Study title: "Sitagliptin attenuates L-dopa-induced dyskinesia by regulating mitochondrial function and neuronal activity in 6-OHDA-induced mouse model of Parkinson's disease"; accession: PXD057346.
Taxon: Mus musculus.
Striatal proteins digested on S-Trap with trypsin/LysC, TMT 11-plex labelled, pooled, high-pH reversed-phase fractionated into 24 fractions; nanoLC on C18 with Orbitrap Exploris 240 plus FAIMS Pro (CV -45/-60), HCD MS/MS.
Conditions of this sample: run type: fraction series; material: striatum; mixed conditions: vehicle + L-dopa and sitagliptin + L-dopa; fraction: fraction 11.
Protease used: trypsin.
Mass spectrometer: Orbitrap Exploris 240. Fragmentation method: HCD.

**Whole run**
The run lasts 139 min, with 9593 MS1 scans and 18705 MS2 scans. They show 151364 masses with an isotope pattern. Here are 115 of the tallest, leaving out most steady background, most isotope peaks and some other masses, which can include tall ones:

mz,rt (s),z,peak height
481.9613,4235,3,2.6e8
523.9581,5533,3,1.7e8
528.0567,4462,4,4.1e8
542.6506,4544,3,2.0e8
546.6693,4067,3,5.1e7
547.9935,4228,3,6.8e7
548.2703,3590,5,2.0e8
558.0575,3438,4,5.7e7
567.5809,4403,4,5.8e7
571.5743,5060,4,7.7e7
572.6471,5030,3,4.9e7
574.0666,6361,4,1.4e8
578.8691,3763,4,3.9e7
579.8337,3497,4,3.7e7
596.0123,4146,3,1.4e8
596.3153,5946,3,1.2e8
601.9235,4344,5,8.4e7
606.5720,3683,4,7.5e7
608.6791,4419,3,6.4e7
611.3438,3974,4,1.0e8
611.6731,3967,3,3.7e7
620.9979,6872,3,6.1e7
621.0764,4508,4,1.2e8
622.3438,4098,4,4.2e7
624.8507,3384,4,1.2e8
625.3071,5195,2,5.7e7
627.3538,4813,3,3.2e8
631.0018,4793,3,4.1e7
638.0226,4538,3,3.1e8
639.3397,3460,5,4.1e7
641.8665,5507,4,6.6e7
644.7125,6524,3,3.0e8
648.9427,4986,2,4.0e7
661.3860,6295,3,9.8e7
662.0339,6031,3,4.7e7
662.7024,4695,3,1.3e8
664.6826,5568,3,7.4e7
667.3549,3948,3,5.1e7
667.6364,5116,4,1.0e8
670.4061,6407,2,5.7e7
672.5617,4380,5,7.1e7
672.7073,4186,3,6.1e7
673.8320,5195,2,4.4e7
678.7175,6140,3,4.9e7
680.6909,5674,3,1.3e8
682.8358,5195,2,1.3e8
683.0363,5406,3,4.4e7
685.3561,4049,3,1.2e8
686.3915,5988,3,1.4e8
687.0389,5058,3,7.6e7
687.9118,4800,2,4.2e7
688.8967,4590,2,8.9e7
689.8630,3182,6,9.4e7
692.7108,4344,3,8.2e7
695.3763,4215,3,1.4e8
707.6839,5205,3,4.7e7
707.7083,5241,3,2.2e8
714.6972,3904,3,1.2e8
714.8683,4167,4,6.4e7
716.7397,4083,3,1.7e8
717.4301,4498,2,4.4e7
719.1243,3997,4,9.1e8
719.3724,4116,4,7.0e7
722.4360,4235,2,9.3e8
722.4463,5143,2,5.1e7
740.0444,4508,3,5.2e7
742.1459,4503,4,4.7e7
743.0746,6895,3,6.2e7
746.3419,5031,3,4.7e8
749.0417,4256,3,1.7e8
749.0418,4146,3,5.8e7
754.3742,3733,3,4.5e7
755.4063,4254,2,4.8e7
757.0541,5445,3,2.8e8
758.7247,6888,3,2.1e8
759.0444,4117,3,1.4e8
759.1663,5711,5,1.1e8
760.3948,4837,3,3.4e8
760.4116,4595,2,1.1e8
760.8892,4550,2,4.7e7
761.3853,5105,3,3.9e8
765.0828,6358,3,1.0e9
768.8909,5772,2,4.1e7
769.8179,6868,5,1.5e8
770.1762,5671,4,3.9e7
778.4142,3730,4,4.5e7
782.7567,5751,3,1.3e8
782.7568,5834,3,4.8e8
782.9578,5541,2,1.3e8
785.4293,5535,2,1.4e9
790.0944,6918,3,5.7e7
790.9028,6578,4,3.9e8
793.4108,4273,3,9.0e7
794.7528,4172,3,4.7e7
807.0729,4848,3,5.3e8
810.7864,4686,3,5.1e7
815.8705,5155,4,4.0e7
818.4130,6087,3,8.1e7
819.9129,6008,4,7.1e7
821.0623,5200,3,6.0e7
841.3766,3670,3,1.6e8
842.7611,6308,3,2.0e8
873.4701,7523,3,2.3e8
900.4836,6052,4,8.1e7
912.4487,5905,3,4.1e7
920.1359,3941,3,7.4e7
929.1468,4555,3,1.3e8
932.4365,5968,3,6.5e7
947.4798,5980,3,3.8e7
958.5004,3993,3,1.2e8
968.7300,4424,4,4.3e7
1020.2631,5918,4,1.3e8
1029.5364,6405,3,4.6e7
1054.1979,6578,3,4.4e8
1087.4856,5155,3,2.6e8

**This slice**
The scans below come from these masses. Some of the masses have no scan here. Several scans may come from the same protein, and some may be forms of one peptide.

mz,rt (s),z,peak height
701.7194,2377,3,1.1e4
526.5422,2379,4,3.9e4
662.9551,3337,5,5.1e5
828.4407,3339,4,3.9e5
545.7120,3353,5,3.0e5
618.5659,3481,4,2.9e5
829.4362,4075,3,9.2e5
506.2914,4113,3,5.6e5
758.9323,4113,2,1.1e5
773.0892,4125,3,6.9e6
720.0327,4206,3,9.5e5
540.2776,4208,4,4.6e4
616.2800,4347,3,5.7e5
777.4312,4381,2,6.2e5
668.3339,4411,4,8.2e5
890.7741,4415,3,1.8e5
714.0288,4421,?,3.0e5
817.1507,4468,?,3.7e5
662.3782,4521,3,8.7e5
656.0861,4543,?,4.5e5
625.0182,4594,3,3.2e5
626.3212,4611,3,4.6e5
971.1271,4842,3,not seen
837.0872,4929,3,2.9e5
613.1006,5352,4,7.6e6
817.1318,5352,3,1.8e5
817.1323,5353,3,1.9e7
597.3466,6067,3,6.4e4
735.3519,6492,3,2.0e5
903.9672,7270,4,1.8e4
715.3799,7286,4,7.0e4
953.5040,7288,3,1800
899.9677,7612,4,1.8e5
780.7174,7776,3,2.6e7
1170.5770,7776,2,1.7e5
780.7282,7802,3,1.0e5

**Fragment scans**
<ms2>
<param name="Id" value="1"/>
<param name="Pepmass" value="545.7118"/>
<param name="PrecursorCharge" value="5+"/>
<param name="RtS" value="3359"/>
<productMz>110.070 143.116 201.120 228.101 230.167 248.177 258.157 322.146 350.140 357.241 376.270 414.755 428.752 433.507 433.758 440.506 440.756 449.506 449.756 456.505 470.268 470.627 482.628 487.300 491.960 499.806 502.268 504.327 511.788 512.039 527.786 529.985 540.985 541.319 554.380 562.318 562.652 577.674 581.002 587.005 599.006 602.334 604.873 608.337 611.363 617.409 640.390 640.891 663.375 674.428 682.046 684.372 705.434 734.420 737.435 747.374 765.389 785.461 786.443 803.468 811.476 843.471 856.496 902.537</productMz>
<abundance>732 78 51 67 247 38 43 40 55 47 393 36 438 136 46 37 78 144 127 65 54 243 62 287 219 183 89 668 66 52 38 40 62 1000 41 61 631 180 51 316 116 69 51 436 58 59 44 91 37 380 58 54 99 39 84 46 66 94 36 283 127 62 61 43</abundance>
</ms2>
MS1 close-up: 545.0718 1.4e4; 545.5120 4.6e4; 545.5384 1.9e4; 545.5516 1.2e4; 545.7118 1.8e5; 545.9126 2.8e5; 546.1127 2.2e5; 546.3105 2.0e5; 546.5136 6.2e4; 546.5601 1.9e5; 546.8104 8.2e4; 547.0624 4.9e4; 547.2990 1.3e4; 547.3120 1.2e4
Possible peptides: {"(tmt)-REIIDM(ox)IK(tmt)PDHVEGIQK(tmt)": 0.99}
Source protein: Kinectin (Ktn1, Q61595)
Explained peaks: 110.070 = H immonium, 230.167 = tag ion, 258.157 = b2++, 350.140 = int PDH, 376.270 = y1, 428.752 = b5++, 487.300 = y2-NH3, 491.960 = b8+++, 502.268 = b6++, 504.327 = y2, 511.788 = y7-NH3++, 562.652 = b10+++, 608.337 = b11+++, 611.363 = b3-NH3, 617.409 = y3, 674.428 = y4, 684.372 = b13+++, 737.435 = b8++, 785.461 = y5-H2O, 786.443 = y5-NH3, 803.468 = y5, 843.471 = b10++, 856.496 = b5, 902.537 = y6

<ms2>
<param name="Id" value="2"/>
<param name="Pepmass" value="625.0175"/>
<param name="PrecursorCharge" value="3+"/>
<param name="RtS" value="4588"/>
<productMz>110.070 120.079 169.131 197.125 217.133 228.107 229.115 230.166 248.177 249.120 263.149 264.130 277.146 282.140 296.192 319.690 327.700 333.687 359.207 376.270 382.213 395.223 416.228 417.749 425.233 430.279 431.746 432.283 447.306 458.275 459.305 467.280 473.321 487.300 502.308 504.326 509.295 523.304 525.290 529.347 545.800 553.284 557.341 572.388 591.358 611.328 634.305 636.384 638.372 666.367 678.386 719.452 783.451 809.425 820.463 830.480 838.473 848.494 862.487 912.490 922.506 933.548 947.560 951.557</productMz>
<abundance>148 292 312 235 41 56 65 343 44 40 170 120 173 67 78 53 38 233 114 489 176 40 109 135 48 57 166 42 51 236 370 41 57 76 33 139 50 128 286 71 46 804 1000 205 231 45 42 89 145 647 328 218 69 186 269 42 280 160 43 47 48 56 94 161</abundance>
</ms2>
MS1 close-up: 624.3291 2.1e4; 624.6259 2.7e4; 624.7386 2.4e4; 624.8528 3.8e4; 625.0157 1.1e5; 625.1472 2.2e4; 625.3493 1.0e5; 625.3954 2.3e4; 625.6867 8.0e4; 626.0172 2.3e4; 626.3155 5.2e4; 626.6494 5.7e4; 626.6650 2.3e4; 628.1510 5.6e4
Possible peptides: {"(tmt)-EGHLPVVEFLM(ox)K(tmt)": 0.99}
Source protein: Cyclin-dependent kinase 4 inhibitor C (Cdkn2c, Q60772)
Explained peaks: 110.070 = H immonium, 120.079 = F immonium, 230.166 = tag ion, 277.146 = b3++, 296.192 = int PVV, 333.687 = b4++, 359.207 = b1, 376.270 = y1, 382.213 = b5++, 416.228 = b2, 425.233 = int PVVE, 431.746 = b6++, 459.305 = y2-CH4SO, 523.304 = y2, 525.290 = a3, 545.800 = b8++, 553.284 = b3, 572.388 = y3-CH4SO, 636.384 = y3, 638.372 = a4, 666.367 = b4, 719.452 = y4-CH4SO, 783.451 = y4, 848.494 = y5-CH4SO, 862.487 = b6, 912.490 = y5, 947.560 = y6-CH4SO

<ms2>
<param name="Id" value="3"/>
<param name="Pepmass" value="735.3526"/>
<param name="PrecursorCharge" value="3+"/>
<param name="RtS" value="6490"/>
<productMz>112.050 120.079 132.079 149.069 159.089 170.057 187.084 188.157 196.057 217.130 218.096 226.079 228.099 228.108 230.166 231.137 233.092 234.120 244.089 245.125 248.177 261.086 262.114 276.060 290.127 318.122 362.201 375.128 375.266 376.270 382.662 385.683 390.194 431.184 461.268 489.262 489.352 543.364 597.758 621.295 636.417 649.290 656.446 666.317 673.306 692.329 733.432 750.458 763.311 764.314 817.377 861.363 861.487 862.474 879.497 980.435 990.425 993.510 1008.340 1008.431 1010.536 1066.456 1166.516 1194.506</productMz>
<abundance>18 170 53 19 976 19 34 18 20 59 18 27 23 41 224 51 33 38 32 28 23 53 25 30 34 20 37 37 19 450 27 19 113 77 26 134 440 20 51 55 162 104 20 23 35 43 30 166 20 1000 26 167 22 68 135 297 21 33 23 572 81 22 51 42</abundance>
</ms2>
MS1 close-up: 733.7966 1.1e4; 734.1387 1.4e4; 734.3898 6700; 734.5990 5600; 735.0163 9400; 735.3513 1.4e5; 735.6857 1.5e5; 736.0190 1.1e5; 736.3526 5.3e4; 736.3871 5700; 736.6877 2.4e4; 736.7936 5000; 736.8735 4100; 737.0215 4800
Possible peptides: {"(tmt)-C(cam)VC(cam)DPFWMENFIK(tmt)": 0.99}
Source protein: Dyslexia-associated protein KIAA0319-like protein (Kiaa0319l, Q8K135)
Explained peaks: 120.079 = F immonium, 159.089 = W immonium, 217.130 = int PF-CO, 226.079 = int EN-H2O, 230.166 = tag ion, 233.092 = int ME-CO, 234.120 = int NF-CO, 244.089 = int EN, 245.125 = int PF, 261.086 = int ME, 262.114 = int NF, 276.060 = int C(cam)D, 290.127 = int WM-CO, 318.122 = int WM, 362.201 = a1, 375.128 = int VC(cam)D, 376.270 = y1, 390.194 = b1, 461.268 = a2, 489.262 = b2, 489.352 = y2, 621.295 = a3, 636.417 = y3, 649.290 = b3, 733.432 = y4-NH3, 750.458 = y4, 764.314 = b4, 861.363 = b5, 861.487 = y5-H2O, 862.474 = y5-NH3, 879.497 = y5, 980.435 = a6, 990.425 = b6-H2O, 993.510 = y6-NH3, 1008.431 = b6, 1010.536 = y6, 1166.516 = a7, 1194.506 = b7

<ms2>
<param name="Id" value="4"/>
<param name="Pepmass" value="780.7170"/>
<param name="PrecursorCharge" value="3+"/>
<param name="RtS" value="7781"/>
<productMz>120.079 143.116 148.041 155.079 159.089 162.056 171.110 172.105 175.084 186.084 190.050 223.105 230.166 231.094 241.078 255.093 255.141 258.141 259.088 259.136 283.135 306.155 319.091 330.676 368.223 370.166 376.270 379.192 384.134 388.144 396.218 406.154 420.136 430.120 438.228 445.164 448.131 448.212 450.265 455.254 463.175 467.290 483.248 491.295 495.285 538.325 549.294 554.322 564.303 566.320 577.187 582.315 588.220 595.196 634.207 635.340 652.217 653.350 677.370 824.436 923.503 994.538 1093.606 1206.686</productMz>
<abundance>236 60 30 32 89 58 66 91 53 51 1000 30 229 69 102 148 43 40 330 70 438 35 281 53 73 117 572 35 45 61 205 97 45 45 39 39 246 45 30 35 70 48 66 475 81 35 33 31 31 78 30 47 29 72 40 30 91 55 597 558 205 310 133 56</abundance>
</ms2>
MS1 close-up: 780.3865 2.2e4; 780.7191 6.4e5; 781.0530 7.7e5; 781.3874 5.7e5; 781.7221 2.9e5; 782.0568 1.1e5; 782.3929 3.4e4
Possible peptides: {"(ac)-M(ox)EEFGISPGQLVAVFWDK(tmt)": 0.99}
Source protein: Anamorsin (Ciapin1, Q8WTY4)
Explained peaks: 120.079 = F immonium, 143.116 = int GI-CO, 155.079 = int PG, 159.089 = W immonium, 162.056 = a1, 171.110 = int GI, 186.084 = int GQ, 190.050 = b1, 230.166 = tag ion, 231.094 = int EE-CO, 241.078 = int EE-H2O, 255.093 = b2-CH4SO, 258.141 = int GIS, 259.088 = int EE, 283.135 = int PGQ, 319.091 = b2, 330.676 = y3-NH3++, 370.166 = int SPGQ, 376.270 = y1, 384.134 = b3-CH4SO, 388.144 = int EEF-H2O, 396.218 = int PGQL, 406.154 = int EEF, 420.136 = a3, 430.120 = b3-H2O, 448.131 = b3, 463.175 = int EEFG, 491.295 = y2, 495.285 = int PGQLV, 566.320 = int PGQLVA, 577.187 = b4-H2O, 588.220 = b5-CH4SO, 595.196 = b4, 634.207 = b5-H2O, 652.217 = b5, 677.370 = y3, 824.436 = y4, 923.503 = y5, 994.538 = y6, 1093.606 = y7, 1206.686 = y8

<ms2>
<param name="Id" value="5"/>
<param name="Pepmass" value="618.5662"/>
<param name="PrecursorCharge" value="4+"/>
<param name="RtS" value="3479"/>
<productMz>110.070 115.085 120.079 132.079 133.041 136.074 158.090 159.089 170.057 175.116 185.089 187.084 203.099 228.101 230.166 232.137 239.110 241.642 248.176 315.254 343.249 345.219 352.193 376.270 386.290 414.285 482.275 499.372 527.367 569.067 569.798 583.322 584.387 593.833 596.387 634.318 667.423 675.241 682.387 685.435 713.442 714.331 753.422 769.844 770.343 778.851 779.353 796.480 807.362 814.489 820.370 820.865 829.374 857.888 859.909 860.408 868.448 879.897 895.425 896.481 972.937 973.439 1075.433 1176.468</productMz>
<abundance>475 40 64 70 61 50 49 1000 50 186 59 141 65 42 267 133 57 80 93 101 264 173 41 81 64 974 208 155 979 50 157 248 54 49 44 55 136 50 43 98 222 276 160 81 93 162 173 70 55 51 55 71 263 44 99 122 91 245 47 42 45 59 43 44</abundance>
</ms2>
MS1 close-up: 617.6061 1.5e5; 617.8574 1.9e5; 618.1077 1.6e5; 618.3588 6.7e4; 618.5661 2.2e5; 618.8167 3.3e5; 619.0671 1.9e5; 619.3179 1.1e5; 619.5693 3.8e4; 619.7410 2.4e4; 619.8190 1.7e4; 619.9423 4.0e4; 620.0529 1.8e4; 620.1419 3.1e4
Possible peptides: {"(tmt)-IAIWTTEC(cam)ENRDAVTHIGR": 0.99}
Source protein: Eukaryotic translation initiation factor 4E (Eif4e, P63073)
Explained peaks: 110.070 = H immonium, 133.041 = C(cam) immonium, 158.090 = y1-NH3, 159.089 = W immonium, 175.116 = y1, 185.089 = int TT-H2O, 203.099 = int TT, 230.166 = tag ion, 232.137 = y2, 239.110 = int TH, 241.642 = y4++, 315.254 = a1, 343.249 = b1, 345.219 = y3, 352.193 = int THI, 386.290 = a2, 414.285 = b2, 482.275 = y4, 499.372 = a3, 527.367 = b3, 569.798 = y10++, 583.322 = y5, 634.318 = y11++, 682.387 = y6, 713.442 = b4, 714.331 = y12++, 753.422 = y7, 769.844 = y13-H2O++, 770.343 = y13-NH3++, 778.851 = y13++, 779.353 = y13++ isotope, 796.480 = b5-H2O, 814.489 = b5, 820.370 = y14-H2O++, 820.865 = y14-NH3++, 829.374 = y14++, 859.909 = b12++, 860.408 = b12++ isotope, 868.448 = y8, 879.897 = y15++, 895.425 = b13++, 972.937 = y16++, 973.439 = y16++ isotope

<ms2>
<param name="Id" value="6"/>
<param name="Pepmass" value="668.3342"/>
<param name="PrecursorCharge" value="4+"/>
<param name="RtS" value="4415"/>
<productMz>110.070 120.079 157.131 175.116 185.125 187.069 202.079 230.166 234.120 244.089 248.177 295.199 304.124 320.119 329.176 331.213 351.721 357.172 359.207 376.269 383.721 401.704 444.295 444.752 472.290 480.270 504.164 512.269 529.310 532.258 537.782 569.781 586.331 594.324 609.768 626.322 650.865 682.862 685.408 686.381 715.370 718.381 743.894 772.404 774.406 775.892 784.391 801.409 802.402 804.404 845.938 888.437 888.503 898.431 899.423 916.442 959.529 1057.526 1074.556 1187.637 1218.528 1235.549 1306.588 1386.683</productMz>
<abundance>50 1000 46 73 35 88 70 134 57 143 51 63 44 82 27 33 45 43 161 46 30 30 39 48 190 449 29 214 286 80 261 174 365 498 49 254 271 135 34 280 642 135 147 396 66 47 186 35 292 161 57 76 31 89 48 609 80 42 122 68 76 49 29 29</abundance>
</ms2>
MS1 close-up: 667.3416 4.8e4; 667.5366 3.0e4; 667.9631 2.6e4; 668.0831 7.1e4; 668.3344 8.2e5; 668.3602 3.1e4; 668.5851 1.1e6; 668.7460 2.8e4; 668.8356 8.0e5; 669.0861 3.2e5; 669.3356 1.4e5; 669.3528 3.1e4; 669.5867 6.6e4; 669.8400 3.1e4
Possible peptides: {"(tmt)-ELGGESNFGDALLDAGESM(ox)K(tmt)R": 0.99}
Source protein: Endophilin-A2 (Sh3gl1, Q62419)
Explained peaks: 120.079 = F immonium, 157.131 = int AL-CO, 175.116 = y1, 185.125 = int AL, 187.069 = int GE, 202.079 = int SN, 230.166 = tag ion, 244.089 = int GGE, 320.119 = int FGD, 331.213 = a1, 351.721 = y4-CH4SO++, 357.172 = int LGGE, 359.207 = b1, 383.721 = y4++, 444.295 = a2, 472.290 = b2, 480.270 = y7-CH4SO++, 512.269 = y7++, 529.310 = b3, 537.782 = y8-CH4SO++, 569.781 = y8++, 586.331 = b4, 594.324 = y9-CH4SO++, 626.322 = y9++, 650.865 = y10-CH4SO++, 682.862 = y10++, 686.381 = y11-CH4SO++, 715.370 = b5, 718.381 = y11++, 743.894 = y12-CH4SO++, 772.404 = y13-CH4SO++, 774.406 = a6, 775.892 = y12++, 784.391 = b6-H2O, 802.402 = b6, 804.404 = y13++, 898.431 = b7-H2O, 899.423 = b7-NH3, 916.442 = b7, 959.529 = y7-CH4SO, 1074.556 = y8-CH4SO, 1187.637 = y9-CH4SO, 1218.528 = b10-NH3, 1235.549 = b10, 1306.588 = b11

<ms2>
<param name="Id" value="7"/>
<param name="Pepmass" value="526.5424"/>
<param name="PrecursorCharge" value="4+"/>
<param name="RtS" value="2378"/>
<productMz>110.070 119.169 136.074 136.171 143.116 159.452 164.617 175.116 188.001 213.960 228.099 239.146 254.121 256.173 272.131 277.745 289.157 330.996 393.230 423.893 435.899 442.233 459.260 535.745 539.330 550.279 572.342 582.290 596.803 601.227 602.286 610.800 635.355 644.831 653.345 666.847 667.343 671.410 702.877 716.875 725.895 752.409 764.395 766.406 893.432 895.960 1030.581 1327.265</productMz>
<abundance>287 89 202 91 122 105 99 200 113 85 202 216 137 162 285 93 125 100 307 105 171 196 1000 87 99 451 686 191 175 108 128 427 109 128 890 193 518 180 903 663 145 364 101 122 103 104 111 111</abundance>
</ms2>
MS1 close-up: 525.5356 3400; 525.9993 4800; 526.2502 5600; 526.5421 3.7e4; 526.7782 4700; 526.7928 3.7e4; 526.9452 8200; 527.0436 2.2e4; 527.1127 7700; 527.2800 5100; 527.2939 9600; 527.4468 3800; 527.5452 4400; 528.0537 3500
Possible peptides: {"VRHLEEENRGIVVLGINR": 0.99}
Source protein: Methylglutaconyl-CoA hydratase, mitochondrial (Auh, Q9JLZ3)
Explained peaks: 110.070 = H immonium, 175.116 = y1, 239.146 = b2-NH3, 256.173 = b2, 272.131 = y2-NH3, 289.157 = y2, 393.230 = b3, 442.233 = y4-NH3, 459.260 = y4, 572.342 = y5, 582.290 = b9++, 602.286 = b10-NH3++, 610.800 = b10++, 635.355 = b5, 667.343 = b11++, 671.410 = y6, 716.875 = b12++, 725.895 = y13-H2O++, 764.395 = b6, 766.406 = b13++, 893.432 = b7

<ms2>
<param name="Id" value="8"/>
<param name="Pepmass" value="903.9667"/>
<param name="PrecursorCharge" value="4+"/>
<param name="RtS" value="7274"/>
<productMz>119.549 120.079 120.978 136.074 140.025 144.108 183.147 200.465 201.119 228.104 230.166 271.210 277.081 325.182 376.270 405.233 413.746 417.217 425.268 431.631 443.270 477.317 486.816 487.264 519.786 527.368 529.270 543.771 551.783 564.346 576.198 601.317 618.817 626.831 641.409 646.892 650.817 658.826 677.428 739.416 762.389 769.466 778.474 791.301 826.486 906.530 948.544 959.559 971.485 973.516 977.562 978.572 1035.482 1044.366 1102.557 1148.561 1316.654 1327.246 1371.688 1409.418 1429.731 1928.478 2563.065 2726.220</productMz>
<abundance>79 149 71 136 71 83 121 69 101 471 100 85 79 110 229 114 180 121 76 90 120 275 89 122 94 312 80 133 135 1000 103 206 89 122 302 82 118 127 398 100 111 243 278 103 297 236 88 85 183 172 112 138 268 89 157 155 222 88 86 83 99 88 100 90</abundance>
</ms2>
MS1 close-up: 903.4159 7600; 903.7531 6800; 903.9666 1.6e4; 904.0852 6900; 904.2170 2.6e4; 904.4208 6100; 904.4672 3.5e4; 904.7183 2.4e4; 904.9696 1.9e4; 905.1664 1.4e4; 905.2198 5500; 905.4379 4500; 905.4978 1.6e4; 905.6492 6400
Possible peptides: {"(tmt)-LAINQGM(ox)EVDLVTGLAIEEAC(cam)YAQTISTK(tmt)": 0.99}
Source protein: Methylglutaconyl-CoA hydratase, mitochondrial (Auh, Q9JLZ3)
Explained peaks: 136.074 = Y immonium, 201.119 = int VT, 230.166 = tag ion, 277.081 = int M(ox)E, 376.270 = y1, 477.317 = y2, 527.368 = b3, 564.346 = y3, 641.409 = b4, 677.428 = y4, 769.466 = b5, 778.474 = y5, 826.486 = b6, 906.530 = y6, 959.559 = y7-H2O, 973.516 = b7, 977.562 = y7, 978.572 = y7 isotope, 1102.557 = b8, 1316.654 = b10, 1371.688 = y10, 1429.731 = b11

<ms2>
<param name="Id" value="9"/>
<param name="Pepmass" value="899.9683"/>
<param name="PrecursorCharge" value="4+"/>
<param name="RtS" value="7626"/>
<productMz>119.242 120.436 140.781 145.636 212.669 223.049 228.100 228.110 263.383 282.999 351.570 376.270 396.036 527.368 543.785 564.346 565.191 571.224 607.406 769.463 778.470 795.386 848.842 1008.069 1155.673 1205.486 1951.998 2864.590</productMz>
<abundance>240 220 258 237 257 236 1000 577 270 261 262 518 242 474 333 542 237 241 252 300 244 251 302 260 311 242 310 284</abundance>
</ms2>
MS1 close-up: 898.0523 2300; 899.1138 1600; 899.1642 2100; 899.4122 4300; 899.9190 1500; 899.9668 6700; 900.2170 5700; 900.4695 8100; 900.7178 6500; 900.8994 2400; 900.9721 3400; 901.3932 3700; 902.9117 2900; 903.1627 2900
Relative to scan 8, the neutral mass is about 15.99 Da lighter. The peaks in common include scan 8's b3, b5, y1 and y3.
Possible peptides: {"(tmt)-LAINQGMEVDLVTGLAIEEAC(cam)YAQTISTK(tmt)": 0.60}
Source protein: Methylglutaconyl-CoA hydratase, mitochondrial (Auh, Q9JLZ3), if the peptide is right
Explained peaks: 376.270 = y1, 527.368 = b3, 564.346 = y3, 769.463 = b5

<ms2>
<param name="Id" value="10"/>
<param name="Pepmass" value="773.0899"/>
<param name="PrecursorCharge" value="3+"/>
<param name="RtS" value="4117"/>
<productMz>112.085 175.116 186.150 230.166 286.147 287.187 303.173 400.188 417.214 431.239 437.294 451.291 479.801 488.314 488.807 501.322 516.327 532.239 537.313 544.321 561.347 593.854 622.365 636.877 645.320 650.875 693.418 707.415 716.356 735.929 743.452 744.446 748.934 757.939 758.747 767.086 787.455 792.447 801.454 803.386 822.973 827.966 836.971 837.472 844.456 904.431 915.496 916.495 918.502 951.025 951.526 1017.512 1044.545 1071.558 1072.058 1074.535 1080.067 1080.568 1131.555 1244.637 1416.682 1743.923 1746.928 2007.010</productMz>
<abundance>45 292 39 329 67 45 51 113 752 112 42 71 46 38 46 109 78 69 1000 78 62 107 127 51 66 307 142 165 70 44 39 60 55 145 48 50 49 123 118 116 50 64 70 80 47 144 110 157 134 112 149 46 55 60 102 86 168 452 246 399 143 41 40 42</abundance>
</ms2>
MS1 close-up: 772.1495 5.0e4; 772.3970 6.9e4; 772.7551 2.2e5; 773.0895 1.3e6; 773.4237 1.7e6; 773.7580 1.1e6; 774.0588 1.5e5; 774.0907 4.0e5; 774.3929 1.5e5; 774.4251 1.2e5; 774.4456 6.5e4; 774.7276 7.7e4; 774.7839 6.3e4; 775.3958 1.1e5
Possible peptides: {"(tmt)-GGSLK(tmt)GDIGGLTSALDNQR": 0.99}
Source protein: Voltage-dependent R-type calcium channel subunit alpha-1E (Cacna1e, Q61290)
Explained peaks: 112.085 = R-NH3 immonium, 175.116 = y1, 230.166 = tag ion, 286.147 = y2-NH3, 287.187 = b1, 303.173 = y2, 400.188 = y3-NH3, 417.214 = y3, 431.239 = b3, 451.291 = b5++, 479.801 = b6++, 516.327 = a4, 532.239 = y4, 537.313 = b7++, 544.321 = b4, 593.854 = b8++, 622.365 = b9++, 645.320 = y5, 650.875 = b10++, 707.415 = b11++, 716.356 = y6, 748.934 = b12-H2O++, 757.939 = b12++, 767.086 = prec-H2O+++, 792.447 = b13-H2O++, 801.454 = b13++, 803.386 = y7, 827.966 = b14-H2O++, 836.971 = b14++, 837.472 = b14++ isotope, 904.431 = y8, 951.025 = b16++, 951.526 = b16++ isotope, 1017.512 = y9, 1074.535 = y10, 1131.555 = y11, 1244.637 = y12, 1416.682 = y14

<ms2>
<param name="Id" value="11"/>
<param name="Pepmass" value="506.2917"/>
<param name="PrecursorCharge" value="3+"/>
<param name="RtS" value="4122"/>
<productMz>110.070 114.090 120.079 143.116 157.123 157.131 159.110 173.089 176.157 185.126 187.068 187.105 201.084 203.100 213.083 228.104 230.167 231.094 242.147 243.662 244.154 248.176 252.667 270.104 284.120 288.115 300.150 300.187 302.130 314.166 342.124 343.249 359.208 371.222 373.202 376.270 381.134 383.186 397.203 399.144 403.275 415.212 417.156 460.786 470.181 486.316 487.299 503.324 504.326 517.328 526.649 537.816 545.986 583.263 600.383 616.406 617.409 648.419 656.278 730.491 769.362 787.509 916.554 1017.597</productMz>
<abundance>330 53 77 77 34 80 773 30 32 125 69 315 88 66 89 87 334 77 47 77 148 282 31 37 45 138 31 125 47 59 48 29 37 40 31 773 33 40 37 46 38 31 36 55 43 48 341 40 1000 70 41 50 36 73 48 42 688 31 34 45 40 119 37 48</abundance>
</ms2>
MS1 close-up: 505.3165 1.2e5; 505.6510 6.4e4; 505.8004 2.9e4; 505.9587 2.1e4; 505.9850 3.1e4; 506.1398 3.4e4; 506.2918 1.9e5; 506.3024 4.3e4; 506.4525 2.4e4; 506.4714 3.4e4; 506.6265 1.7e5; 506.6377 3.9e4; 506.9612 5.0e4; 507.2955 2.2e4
Possible peptides: {"SVLAETEGILQK(tmt)": 0.99}
Source protein: Kinectin (Ktn1, Q61595)
Explained peaks: 157.131 = int LA-CO, 159.110 = a2, 173.089 = int AE-CO, 185.126 = int LA, 187.068 = int EG, 187.105 = b2, 201.084 = int AE, 203.100 = int ET-CO, 213.083 = int ET-H2O, 230.167 = tag ion, 231.094 = int ET, 242.147 = int LQ, 244.154 = y2-NH3++, 252.667 = y2++, 270.104 = int TEG-H2O, 284.120 = int AET-H2O, 288.115 = int TEG, 300.150 = int EGI, 300.187 = b3, 302.130 = int AET, 314.166 = int LAE, 371.222 = b4, 376.270 = y1, 415.212 = int LAET, 417.156 = int ETEG, 486.316 = y2-H2O, 487.299 = y2-NH3, 504.326 = y2, 600.383 = y3-NH3, 617.409 = y3, 730.491 = y4, 769.362 = b8-H2O, 787.509 = y5, 916.554 = y6, 1017.597 = y7

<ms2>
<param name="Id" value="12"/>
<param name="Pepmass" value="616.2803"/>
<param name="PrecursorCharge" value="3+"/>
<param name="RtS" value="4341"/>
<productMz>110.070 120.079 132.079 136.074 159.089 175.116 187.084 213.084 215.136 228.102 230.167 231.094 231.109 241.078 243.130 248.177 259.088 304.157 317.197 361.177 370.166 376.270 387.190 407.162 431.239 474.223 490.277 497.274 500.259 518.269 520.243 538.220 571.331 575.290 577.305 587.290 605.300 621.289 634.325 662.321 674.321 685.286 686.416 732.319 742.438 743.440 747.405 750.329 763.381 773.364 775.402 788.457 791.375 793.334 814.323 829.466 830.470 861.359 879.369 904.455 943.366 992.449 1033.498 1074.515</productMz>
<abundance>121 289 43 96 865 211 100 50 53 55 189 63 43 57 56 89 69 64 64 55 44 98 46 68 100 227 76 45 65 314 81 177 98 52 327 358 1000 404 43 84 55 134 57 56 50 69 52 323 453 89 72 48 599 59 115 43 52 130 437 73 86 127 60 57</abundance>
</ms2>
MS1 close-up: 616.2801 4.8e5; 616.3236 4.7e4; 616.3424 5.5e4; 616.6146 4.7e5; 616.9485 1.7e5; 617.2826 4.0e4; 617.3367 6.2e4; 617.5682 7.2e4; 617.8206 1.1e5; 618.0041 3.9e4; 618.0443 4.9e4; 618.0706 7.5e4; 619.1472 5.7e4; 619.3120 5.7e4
Possible peptides: {"(tmt)-SNSSWLEEFSM(ox)ER": 0.99}
Source protein: Voltage-dependent R-type calcium channel subunit alpha-1E (Cacna1e, Q61290)
Explained peaks: 120.079 = F immonium, 159.089 = W immonium, 175.116 = y1, 215.136 = int LE-CO, 230.167 = tag ion, 231.094 = int EE-CO, 241.078 = int EE-H2O, 243.130 = int LE, 259.088 = int EE, 304.157 = y2, 317.197 = b1, 387.190 = y3-CH4SO, 431.239 = b2, 474.223 = y4-CH4SO, 490.277 = a3, 500.259 = b3-H2O, 518.269 = b3, 538.220 = y4, 577.305 = a4, 587.290 = b4-H2O, 605.300 = b4, 621.289 = y5-CH4SO, 685.286 = y5, 750.329 = y6-CH4SO, 763.381 = a5, 773.364 = b5-H2O, 791.375 = b5, 814.323 = y6, 879.369 = y7-CH4SO, 904.455 = b6, 943.366 = y7, 992.449 = y8-CH4SO, 1033.498 = b7

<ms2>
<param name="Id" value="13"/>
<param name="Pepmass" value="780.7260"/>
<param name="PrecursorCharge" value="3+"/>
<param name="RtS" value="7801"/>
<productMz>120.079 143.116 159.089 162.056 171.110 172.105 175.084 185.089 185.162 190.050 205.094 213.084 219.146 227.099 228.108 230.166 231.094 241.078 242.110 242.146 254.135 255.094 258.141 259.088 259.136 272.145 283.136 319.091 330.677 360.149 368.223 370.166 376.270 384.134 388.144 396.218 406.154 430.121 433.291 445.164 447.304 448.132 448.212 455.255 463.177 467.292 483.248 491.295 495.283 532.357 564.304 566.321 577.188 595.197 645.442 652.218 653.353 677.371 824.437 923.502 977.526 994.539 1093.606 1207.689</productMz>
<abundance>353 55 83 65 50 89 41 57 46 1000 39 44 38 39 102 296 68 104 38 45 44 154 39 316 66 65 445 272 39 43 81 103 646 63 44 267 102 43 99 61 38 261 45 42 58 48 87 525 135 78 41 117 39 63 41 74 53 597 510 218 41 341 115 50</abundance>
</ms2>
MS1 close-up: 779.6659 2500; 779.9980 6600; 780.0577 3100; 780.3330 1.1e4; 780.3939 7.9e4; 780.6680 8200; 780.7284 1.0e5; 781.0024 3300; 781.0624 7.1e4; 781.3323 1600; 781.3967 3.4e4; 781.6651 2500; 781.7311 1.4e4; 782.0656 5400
Same precursor as scan 4 and at about the same time. Shared peaks include that scan's b5, y1, y2, y3, y4, y5, y6 and y7.
Possible peptides: {"(ac)-M(ox)EEFGISPGQLVAVFWDK(tmt)": 0.90}
Source protein: Anamorsin (Ciapin1, Q8WTY4)
Explained peaks: 120.079 = F immonium, 143.116 = int GI-CO, 159.089 = W immonium, 162.056 = a1, 171.110 = int GI, 185.089 = int SP, 190.050 = b1, 205.094 = int FG, 230.166 = tag ion, 231.094 = int EE-CO, 241.078 = int EE-H2O, 242.110 = int SPG, 242.146 = int QL, 255.094 = b2-CH4SO, 258.141 = int GIS, 259.088 = int EE, 283.136 = int PGQ, 319.091 = b2, 330.677 = y3-NH3++, 370.166 = int SPGQ, 376.270 = y1, 384.134 = b3-CH4SO, 388.144 = int EEF-H2O, 396.218 = int PGQL, 406.154 = int EEF, 430.121 = b3-H2O, 448.132 = b3, 463.177 = int EEFG, 491.295 = y2, 495.283 = int PGQLV, 566.321 = int PGQLVA, 577.188 = b4-H2O, 595.197 = b4, 652.218 = b5, 677.371 = y3, 824.437 = y4, 923.502 = y5, 994.539 = y6, 1093.606 = y7

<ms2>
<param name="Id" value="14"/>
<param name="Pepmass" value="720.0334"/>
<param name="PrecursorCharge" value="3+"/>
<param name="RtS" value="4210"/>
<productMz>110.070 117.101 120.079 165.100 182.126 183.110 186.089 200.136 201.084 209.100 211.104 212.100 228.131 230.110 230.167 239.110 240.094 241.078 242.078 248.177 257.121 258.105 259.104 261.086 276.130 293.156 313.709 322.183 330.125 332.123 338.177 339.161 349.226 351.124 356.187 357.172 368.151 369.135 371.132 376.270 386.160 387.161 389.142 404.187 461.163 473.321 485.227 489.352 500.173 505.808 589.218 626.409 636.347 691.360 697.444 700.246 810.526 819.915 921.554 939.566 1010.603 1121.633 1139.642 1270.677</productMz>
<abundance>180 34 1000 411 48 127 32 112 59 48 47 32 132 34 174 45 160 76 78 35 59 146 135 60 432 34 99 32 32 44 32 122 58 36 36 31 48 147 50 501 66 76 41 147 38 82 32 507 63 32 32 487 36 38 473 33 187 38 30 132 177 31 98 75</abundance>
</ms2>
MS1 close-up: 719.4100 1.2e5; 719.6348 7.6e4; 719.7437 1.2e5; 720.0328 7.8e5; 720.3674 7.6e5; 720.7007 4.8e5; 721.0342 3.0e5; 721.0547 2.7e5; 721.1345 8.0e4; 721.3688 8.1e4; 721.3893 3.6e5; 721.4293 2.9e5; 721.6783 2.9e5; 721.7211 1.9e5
Possible peptides: {"FQQVQEQMEAEIAHLK(tmt)": 0.99}
Source protein: Kinectin (Ktn1, Q61595)
Explained peaks: 110.070 = H immonium, 120.079 = F immonium, 200.136 = int QV-CO, 201.084 = int EA, 209.100 = int AH, 228.131 = int QV, 230.110 = int QE-CO, 230.167 = tag ion, 240.094 = int QE-H2O, 257.121 = int QQ, 258.105 = int QE, 259.104 = b2-NH3, 261.086 = int ME, 276.130 = b2, 313.709 = y3++, 322.183 = int IAH, 330.125 = int EAE, 332.123 = int MEA, 339.161 = int VQE-H2O, 349.226 = y4++, 356.187 = int QQV, 357.172 = int VQE, 368.151 = int QEQ-H2O, 371.132 = int EQM-H2O, 376.270 = y1, 386.160 = int QEQ, 387.161 = b3-NH3, 389.142 = int EQM, 404.187 = b3, 461.163 = int MEAE, 485.227 = int QVQE, 489.352 = y2, 505.808 = y7++, 626.409 = y3, 691.360 = y10-NH3++, 697.444 = y4, 810.526 = y5, 819.915 = y12-NH3++, 921.554 = y6-H2O, 939.566 = y6, 1010.603 = y7, 1121.633 = y8-H2O, 1139.642 = y8, 1270.677 = y9

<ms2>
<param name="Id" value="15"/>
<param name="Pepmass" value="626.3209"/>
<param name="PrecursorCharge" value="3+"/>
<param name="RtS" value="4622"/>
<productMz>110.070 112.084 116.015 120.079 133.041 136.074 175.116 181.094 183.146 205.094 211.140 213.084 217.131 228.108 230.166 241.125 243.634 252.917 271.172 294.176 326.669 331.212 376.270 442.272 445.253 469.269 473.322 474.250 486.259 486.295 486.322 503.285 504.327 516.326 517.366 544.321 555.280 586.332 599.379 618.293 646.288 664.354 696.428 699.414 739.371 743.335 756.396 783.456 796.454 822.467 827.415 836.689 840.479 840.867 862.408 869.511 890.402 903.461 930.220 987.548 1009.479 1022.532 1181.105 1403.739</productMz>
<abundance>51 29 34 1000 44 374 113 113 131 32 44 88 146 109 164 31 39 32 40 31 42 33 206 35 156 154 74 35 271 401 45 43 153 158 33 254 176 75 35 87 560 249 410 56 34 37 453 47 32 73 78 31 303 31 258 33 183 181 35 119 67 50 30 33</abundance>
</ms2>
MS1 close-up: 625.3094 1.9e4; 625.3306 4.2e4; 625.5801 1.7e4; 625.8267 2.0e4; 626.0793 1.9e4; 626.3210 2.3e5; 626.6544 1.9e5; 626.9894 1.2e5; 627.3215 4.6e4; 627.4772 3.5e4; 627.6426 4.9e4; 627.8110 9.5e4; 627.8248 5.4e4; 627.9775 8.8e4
Possible peptides: {"(tmt)-TNVPDFFYC(cam)QK(tmt)": 0.99}
Source protein: PHD finger protein 23 (Phf23, Q8BSN5)
Explained peaks: 120.079 = F immonium, 133.041 = C(cam) immonium, 136.074 = Y immonium, 230.166 = tag ion, 331.212 = b1, 376.270 = y1, 445.253 = b2, 504.327 = y2, 516.326 = a3, 544.321 = b3, 664.354 = y3, 739.371 = b5-NH3, 756.396 = b5, 827.415 = y4, 903.461 = b6

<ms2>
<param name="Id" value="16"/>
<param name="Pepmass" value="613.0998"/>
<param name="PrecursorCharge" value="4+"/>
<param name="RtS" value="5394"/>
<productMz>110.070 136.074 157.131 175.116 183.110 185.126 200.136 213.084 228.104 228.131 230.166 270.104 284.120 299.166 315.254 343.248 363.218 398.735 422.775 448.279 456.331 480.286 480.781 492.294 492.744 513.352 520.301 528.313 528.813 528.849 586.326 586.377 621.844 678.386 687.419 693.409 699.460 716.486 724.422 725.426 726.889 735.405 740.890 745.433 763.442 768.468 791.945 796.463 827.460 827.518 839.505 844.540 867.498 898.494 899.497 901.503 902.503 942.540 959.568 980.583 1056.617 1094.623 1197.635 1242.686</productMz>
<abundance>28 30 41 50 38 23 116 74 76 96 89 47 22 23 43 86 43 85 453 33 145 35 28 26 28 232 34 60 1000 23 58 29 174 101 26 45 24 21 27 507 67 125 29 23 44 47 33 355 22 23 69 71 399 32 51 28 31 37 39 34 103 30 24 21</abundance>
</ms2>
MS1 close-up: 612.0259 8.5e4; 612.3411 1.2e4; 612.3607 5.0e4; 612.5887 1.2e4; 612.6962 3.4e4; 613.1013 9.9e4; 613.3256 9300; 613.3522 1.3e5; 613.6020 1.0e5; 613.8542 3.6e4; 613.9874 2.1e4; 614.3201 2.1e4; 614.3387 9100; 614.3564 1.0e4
Possible peptides: {"(tmt)-LLGPDAAINLADPDGALAK(tmt)R": 0.99}
Source protein: Dynactin subunit 2 (Dctn2, Q99KJ8)
Explained peaks: 157.131 = int AI-CO, 175.116 = y1, 185.126 = int AI, 200.136 = int IN-CO, 213.084 = int PD, 228.131 = int IN, 230.166 = tag ion, 270.104 = int GPD, 284.120 = int PDA, 299.166 = int AIN, 315.254 = a1, 343.248 = b1, 422.775 = y6++, 456.331 = b2, 480.286 = y7++, 513.352 = b3, 520.301 = y8-NH3++, 528.813 = y8++, 586.326 = y9++, 586.377 = y3-NH3, 621.844 = y10++, 678.386 = y11++, 699.460 = y4-NH3, 716.486 = y4, 725.426 = b5, 726.889 = y12-NH3++, 735.405 = y12++, 768.468 = a6, 791.945 = y13++, 796.463 = b6, 827.460 = y14++, 827.518 = y6-NH3, 839.505 = a7, 844.540 = y6, 867.498 = b7, 942.540 = y7-NH3, 959.568 = y7, 980.583 = b8, 1056.617 = y8, 1094.623 = b9, 1242.686 = y10

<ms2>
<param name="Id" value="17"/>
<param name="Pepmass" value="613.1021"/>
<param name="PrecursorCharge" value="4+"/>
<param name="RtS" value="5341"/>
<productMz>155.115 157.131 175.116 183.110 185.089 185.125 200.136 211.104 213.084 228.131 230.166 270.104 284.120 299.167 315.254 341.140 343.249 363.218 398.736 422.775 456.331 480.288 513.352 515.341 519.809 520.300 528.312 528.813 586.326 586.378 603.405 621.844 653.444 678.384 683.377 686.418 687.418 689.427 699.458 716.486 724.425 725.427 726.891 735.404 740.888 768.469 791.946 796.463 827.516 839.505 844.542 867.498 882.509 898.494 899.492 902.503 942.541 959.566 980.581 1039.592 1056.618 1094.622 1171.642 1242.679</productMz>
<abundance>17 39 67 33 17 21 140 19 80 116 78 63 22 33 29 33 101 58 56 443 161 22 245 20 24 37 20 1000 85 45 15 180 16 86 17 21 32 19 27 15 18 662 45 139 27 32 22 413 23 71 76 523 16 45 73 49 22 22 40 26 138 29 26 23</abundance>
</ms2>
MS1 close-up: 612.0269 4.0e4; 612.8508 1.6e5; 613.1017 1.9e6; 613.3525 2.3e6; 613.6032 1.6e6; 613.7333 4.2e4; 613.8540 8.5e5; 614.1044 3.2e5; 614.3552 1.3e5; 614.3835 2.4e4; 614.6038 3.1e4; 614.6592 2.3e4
Same precursor as scan 16. Recurring here: that scan's y8, y8++, y9++, y10, y10++, y11++, y12++ and y13++.
Possible peptides: {"(tmt)-LLGPDAAINLADPDGALAK(tmt)R": 0.99}
Source protein: Dynactin subunit 2 (Dctn2, Q99KJ8)
Explained peaks: 157.131 = int AI-CO, 175.116 = y1, 185.089 = int PD-CO, 185.125 = int AI, 200.136 = int IN-CO, 213.084 = int PD, 228.131 = int IN, 230.166 = tag ion, 270.104 = int GPD, 284.120 = int PDA, 299.167 = int AIN, 315.254 = a1, 341.140 = int GPDA, 343.249 = b1, 422.775 = y6++, 456.331 = b2, 480.288 = y7++, 513.352 = b3, 515.341 = y2-NH3, 519.809 = y8-H2O++, 520.300 = y8-NH3++, 528.813 = y8++, 586.326 = y9++, 586.378 = y3-NH3, 603.405 = y3, 621.844 = y10++, 678.384 = y11++, 699.458 = y4-NH3, 716.486 = y4, 725.427 = b5, 726.891 = y12-NH3++, 735.404 = y12++, 768.469 = a6, 791.946 = y13++, 796.463 = b6, 827.516 = y6-NH3, 839.505 = a7, 844.542 = y6, 867.498 = b7, 942.541 = y7-NH3, 959.566 = y7, 980.581 = b8, 1039.592 = y8-NH3, 1056.618 = y8, 1094.622 = b9, 1171.642 = y9, 1242.679 = y10

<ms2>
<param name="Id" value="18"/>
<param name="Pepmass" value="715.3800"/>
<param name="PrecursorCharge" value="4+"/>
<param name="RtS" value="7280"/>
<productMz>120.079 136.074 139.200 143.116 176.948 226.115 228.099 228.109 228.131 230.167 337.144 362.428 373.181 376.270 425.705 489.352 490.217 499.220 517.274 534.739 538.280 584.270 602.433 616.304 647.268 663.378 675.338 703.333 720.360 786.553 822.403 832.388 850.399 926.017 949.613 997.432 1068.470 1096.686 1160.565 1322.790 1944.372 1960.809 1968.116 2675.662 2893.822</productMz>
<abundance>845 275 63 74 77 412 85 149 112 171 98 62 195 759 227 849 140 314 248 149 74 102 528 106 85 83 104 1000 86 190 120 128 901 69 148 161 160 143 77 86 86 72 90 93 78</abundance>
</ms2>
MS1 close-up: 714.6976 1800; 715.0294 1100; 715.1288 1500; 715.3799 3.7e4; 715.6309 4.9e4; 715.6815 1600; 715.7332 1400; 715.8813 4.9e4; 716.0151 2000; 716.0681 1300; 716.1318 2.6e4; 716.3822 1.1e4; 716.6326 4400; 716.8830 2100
Possible peptides: {"(tmt)-TADGEFM(ox)AVGAIEPQFYALLLK(tmt)": 0.99}
Source protein: Alpha-methylacyl-CoA racemase (Amacr, O09174)
Explained peaks: 120.079 = F immonium, 136.074 = Y immonium, 226.115 = int PQ, 228.131 = int AVG, 230.167 = tag ion, 373.181 = int PQF, 376.270 = y1, 489.352 = y2, 517.274 = b3, 602.433 = y3, 675.338 = a5, 703.333 = b5, 720.360 = int PQFYAL, 786.553 = y5, 822.403 = a6, 832.388 = b6-H2O, 850.399 = b6, 949.613 = y6, 997.432 = b7, 1068.470 = b8, 1096.686 = y7, 1160.565 = b10-CH4SO

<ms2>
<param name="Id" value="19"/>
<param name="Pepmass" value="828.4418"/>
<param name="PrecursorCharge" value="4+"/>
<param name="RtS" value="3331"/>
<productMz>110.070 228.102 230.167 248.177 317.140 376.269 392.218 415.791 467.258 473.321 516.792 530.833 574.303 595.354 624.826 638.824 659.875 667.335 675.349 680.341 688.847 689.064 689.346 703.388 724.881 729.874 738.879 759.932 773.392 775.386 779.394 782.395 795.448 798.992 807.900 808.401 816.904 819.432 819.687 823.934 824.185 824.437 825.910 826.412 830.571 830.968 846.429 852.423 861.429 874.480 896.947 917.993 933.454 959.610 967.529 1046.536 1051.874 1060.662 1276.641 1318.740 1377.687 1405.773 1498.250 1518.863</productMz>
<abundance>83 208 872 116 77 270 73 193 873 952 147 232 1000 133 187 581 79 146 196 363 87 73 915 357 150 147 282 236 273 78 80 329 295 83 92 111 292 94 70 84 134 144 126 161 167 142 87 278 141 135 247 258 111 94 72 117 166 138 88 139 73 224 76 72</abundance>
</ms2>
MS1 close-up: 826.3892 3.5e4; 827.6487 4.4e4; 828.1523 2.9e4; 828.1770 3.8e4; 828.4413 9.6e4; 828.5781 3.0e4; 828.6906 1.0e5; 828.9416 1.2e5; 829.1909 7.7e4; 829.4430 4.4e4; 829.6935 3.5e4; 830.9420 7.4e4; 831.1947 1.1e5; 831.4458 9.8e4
Possible peptides: {"(tmt)-AK(tmt)C(cam)DVDETVSSAALSEETEK(tmt)PK(tmt)": 0.99}
Source protein: B-TFIID TATA-box binding protein associated factor 1 (Btaf1, E9QAE3)
Explained peaks: 230.167 = tag ion, 317.140 = int SSAA, 376.269 = y1, 415.791 = y3++, 467.258 = b4++, 473.321 = y2, 516.792 = b5++, 530.833 = y5++, 574.303 = b6++, 595.354 = y6++, 638.824 = b7++, 659.875 = y7++, 680.341 = b8-H2O++, 689.346 = b8++, 703.388 = y8++, 729.874 = b9-H2O++, 738.879 = b9++, 759.932 = y9++, 773.392 = b10-H2O++, 782.395 = b10++, 795.448 = y10++, 816.904 = b11-H2O++, 823.934 = prec-H2O++++, 824.185 = prec-NH3++++, 824.437 = prec-NH3++++ isotope, 825.910 = b11++, 826.412 = b11++ isotope, 830.571 = y3, 830.968 = y11++, 852.423 = b12-H2O++, 861.429 = b12++, 874.480 = y12++, 896.947 = b13++, 917.993 = y13++, 959.610 = y4, 967.529 = y14++, 1060.662 = y5, 1276.641 = b7, 1318.740 = y7, 1377.687 = b8, 1405.773 = y8, 1518.863 = y9

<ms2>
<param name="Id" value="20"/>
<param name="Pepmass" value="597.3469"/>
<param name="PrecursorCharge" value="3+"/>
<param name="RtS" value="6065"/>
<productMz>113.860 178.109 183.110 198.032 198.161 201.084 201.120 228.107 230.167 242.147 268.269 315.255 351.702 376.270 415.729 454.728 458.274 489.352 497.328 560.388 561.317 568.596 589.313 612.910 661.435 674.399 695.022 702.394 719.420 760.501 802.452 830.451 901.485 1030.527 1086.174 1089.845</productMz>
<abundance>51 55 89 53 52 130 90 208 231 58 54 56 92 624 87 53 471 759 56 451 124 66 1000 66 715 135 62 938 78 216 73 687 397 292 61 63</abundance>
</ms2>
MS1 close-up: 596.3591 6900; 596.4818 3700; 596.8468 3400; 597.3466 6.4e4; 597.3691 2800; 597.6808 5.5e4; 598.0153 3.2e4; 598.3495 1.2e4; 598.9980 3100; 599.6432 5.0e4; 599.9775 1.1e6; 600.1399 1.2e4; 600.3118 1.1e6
Possible peptides: {"(tmt)-IDMLQAEVTALK(tmt)": 0.99}
Source protein: Guanine nucleotide exchange factor for Rab-3A (Rab3il1, Q8VDV3)
Explained peaks: 183.110 = int VT-H2O, 201.084 = int AE, 201.120 = int VT, 230.167 = tag ion, 242.147 = int LQ, 315.255 = a1, 376.270 = y1, 458.274 = b2, 489.352 = y2, 560.388 = y3, 561.317 = a3, 589.313 = b3, 661.435 = y4, 674.399 = a4, 702.394 = b4, 760.501 = y5, 802.452 = a5, 830.451 = b5, 901.485 = b6, 1030.527 = b7

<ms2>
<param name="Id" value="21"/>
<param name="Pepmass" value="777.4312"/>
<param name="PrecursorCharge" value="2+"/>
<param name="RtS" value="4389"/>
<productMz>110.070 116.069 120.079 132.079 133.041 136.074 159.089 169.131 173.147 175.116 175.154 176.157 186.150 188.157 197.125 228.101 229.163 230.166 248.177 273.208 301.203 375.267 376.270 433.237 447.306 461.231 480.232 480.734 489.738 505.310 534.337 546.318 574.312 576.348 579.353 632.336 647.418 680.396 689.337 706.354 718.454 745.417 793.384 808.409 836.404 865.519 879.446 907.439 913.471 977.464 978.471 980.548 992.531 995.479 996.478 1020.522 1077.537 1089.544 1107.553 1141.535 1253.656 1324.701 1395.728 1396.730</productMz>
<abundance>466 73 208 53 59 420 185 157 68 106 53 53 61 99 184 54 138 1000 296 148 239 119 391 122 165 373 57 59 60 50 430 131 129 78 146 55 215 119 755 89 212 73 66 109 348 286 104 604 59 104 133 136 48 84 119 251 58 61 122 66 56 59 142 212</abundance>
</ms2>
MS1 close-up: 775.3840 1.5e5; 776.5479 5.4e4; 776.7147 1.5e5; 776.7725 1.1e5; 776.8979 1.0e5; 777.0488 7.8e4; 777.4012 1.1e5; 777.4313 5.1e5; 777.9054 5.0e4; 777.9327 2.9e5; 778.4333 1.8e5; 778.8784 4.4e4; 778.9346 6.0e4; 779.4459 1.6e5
Possible peptides: {"(tmt)-AC(cam)IDFAISAK(tmt)": 0.99}
Source protein: Voltage-dependent R-type calcium channel subunit alpha-1E (Cacna1e, Q61290) (or a close relative)
Explained peaks: 120.079 = F immonium, 133.041 = C(cam) immonium, 230.166 = tag ion, 273.208 = a1, 301.203 = b1, 376.270 = y1, 433.237 = a2, 447.306 = y2, 461.231 = b2, 534.337 = y3, 546.318 = a3, 574.312 = b3, 647.418 = y4, 689.337 = b4, 718.454 = y5, 808.409 = a5, 836.404 = b5, 865.519 = y6, 879.446 = a6, 907.439 = b6, 980.548 = y7, 992.531 = a7, 1020.522 = b7, 1089.544 = b8-H2O, 1107.553 = b8, 1253.656 = y9

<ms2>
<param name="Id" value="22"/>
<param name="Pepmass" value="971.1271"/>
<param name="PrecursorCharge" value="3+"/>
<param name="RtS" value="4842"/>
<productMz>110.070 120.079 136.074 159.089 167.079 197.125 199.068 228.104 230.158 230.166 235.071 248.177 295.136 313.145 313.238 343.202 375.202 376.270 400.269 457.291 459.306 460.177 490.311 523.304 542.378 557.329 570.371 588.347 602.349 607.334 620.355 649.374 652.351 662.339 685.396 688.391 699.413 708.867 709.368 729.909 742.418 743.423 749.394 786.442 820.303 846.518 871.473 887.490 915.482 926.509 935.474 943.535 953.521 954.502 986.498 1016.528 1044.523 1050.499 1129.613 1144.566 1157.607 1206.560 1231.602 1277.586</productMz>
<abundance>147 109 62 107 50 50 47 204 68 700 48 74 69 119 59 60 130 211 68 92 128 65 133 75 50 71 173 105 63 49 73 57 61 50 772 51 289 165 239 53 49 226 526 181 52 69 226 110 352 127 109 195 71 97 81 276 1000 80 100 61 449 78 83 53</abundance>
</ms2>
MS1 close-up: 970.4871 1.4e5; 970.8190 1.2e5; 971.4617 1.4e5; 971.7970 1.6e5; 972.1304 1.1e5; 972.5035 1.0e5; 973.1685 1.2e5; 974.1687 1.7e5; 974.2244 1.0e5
Possible peptides: {"(tmt)-GLGLESEELPSQM(ox)SSADWPEM(ox)K(tmt)": 0.99}
Source protein: Alpha-methylacyl-CoA racemase (Amacr, O09174)
Explained peaks: 159.089 = W immonium, 230.166 = tag ion, 235.071 = int M(ox)S, 295.136 = int PSQ-H2O, 313.145 = int PSQ, 343.202 = y4-CH4SO++, 375.202 = y4++, 376.270 = y1, 400.269 = b2, 457.291 = b3, 459.306 = y2-CH4SO, 460.177 = int PSQM(ox), 523.304 = y2, 542.378 = a4, 570.371 = b4, 588.347 = y3-CH4SO, 652.351 = y3, 685.396 = y4-CH4SO, 699.413 = b5, 749.394 = y4, 786.442 = b6, 871.473 = y5-CH4SO, 887.490 = a7, 915.482 = b7, 935.474 = y5, 986.498 = y6-CH4SO, 1016.528 = a8, 1044.523 = b8, 1050.499 = y6, 1129.613 = a9, 1144.566 = y8-CH4SO, 1157.607 = b9, 1231.602 = y9-CH4SO, 1277.586 = y9-H2O

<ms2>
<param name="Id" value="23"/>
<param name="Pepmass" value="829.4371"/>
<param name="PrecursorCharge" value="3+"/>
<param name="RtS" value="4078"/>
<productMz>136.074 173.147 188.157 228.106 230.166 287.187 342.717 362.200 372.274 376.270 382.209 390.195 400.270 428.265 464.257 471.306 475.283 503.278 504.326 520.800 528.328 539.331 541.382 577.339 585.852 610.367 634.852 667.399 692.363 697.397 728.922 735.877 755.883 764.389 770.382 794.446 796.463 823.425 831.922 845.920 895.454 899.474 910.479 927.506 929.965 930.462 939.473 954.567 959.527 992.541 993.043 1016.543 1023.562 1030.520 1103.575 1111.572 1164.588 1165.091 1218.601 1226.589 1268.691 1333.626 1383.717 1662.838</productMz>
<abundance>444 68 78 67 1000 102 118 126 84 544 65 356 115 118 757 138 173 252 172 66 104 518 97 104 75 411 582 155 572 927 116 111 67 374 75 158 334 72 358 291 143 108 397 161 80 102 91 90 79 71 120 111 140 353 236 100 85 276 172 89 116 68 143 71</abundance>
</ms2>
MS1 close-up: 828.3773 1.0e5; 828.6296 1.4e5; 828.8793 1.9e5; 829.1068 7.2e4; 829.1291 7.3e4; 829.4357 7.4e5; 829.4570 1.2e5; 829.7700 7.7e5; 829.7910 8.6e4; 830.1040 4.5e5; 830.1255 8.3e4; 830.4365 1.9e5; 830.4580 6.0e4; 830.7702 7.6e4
Possible peptides: {"(tmt)-GIAGRQDILDDSGYVSAYK(tmt)": 0.99}
Source protein: Tubulin polymerization-promoting protein family member 3 (Tppp3, Q9CRB6)
Explained peaks: 136.074 = Y immonium, 230.166 = tag ion, 287.187 = b1, 342.717 = b5++, 372.274 = a2, 376.270 = y1, 400.270 = b2, 464.257 = b7++, 471.306 = b3, 520.800 = b8++, 528.328 = b4, 539.331 = y2, 577.339 = b9++, 610.367 = y3, 634.852 = b10++, 667.399 = b5-NH3, 692.363 = b11++, 697.397 = y4, 735.877 = b12++, 755.883 = b13-NH3++, 764.389 = b13++, 796.463 = y5, 823.425 = prec-H2O+++, 845.920 = b14++, 895.454 = b15++, 910.479 = b7-NH3, 927.506 = b7, 929.965 = b16-H2O++, 930.462 = b16-NH3++, 959.527 = y6, 1016.543 = y7, 1023.562 = b8-NH3, 1103.575 = y8, 1218.601 = y9, 1268.691 = b10, 1333.626 = y10, 1383.717 = b11

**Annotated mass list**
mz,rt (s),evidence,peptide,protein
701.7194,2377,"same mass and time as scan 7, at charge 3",VRHLEEENRGIVVLGINR,Auh
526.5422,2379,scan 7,VRHLEEENRGIVVLGINR,Auh
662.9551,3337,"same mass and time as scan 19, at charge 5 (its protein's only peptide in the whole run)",(tmt)-AK(tmt)C(cam)DVDETVSSAALSEETEK(tmt)PK(tmt),Btaf1 (rests on one peptide)
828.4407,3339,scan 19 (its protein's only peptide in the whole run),(tmt)-AK(tmt)C(cam)DVDETVSSAALSEETEK(tmt)PK(tmt),Btaf1 (rests on one peptide)
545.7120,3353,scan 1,(tmt)-REIIDM(ox)IK(tmt)PDHVEGIQK(tmt),Ktn1
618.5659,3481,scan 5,(tmt)-IAIWTTEC(cam)ENRDAVTHIGR,Eif4e
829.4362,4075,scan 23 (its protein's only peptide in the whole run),(tmt)-GIAGRQDILDDSGYVSAYK(tmt),Tppp3 (rests on one peptide)
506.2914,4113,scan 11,SVLAETEGILQK(tmt),Ktn1
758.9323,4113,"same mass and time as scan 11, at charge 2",SVLAETEGILQK(tmt),Ktn1
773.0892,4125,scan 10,(tmt)-GGSLK(tmt)GDIGGLTSALDNQR,Cacna1e
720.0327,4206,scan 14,FQQVQEQMEAEIAHLK(tmt),Ktn1
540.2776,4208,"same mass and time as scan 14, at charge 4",FQQVQEQMEAEIAHLK(tmt),Ktn1
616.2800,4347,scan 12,(tmt)-SNSSWLEEFSM(ox)ER,Cacna1e
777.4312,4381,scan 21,(tmt)-AC(cam)IDFAISAK(tmt),Cacna1e (or a close relative)
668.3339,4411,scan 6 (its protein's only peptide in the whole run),(tmt)-ELGGESNFGDALLDAGESM(ox)K(tmt)R,Sh3gl1 (rests on one peptide)
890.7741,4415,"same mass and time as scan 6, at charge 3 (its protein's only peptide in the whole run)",(tmt)-ELGGESNFGDALLDAGESM(ox)K(tmt)R,Sh3gl1 (rests on one peptide)
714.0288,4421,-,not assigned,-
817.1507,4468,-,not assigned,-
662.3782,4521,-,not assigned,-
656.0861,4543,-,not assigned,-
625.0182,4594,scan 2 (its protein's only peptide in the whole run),(tmt)-EGHLPVVEFLM(ox)K(tmt),Cdkn2c (rests on one peptide)
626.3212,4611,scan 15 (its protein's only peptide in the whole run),(tmt)-TNVPDFFYC(cam)QK(tmt),Phf23 (rests on one peptide)
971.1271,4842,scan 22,(tmt)-GLGLESEELPSQM(ox)SSADWPEM(ox)K(tmt),Amacr
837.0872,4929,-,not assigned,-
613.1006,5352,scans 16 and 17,(tmt)-LLGPDAAINLADPDGALAK(tmt)R,Dctn2
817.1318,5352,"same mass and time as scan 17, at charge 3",(tmt)-LLGPDAAINLADPDGALAK(tmt)R,Dctn2
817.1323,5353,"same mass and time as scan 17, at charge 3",(tmt)-LLGPDAAINLADPDGALAK(tmt)R,Dctn2
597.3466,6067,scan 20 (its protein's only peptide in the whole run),(tmt)-IDMLQAEVTALK(tmt),Rab3il1 (rests on one peptide)
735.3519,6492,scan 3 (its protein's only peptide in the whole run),(tmt)-C(cam)VC(cam)DPFWMENFIK(tmt),Kiaa0319l (rests on one peptide)
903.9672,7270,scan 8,(tmt)-LAINQGM(ox)EVDLVTGLAIEEAC(cam)YAQTISTK(tmt),Auh
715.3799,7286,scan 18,(tmt)-TADGEFM(ox)AVGAIEPQFYALLLK(tmt),Amacr
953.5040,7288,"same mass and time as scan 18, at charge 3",(tmt)-TADGEFM(ox)AVGAIEPQFYALLLK(tmt),Amacr
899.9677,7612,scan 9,(tmt)-LAINQGMEVDLVTGLAIEEAC(cam)YAQTISTK(tmt) (uncertain),"Auh, if the peptide is right"
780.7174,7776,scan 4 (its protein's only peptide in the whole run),(ac)-M(ox)EEFGISPGQLVAVFWDK(tmt),Ciapin1 (rests on one peptide)
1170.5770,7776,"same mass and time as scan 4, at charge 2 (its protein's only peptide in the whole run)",(ac)-M(ox)EEFGISPGQLVAVFWDK(tmt),Ciapin1 (rests on one peptide)
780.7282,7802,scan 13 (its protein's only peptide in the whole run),(ac)-M(ox)EEFGISPGQLVAVFWDK(tmt),Ciapin1 (rests on one peptide)

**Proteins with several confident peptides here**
- Scans 1, 11 and 14: 3 peptides of Kinectin (Ktn1, Q61595). These scans cover residues 252-268, 411-426 and 1117-1128 of its 1327 residues.
- Scans 7 and 8: 2 peptides of Methylglutaconyl-CoA hydratase, mitochondrial (Auh, Q9JLZ3). These scans cover residues 54-71 and 266-294 of its 314 residues. Scan 9 may belong here too.
- Scans 10, 12 and 21: 3 peptides of Voltage-dependent R-type calcium channel subunit alpha-1E (Cacna1e, Q61290). These scans cover residues 854-872, 1448-1457 and 1989-2001 of its 2272 residues. 1 of the peptides could also come from a close relative.
- Scans 18 and 22: 2 peptides of Alpha-methylacyl-CoA racemase (Amacr, O09174). These scans cover residues 224-267 of its 381 residues.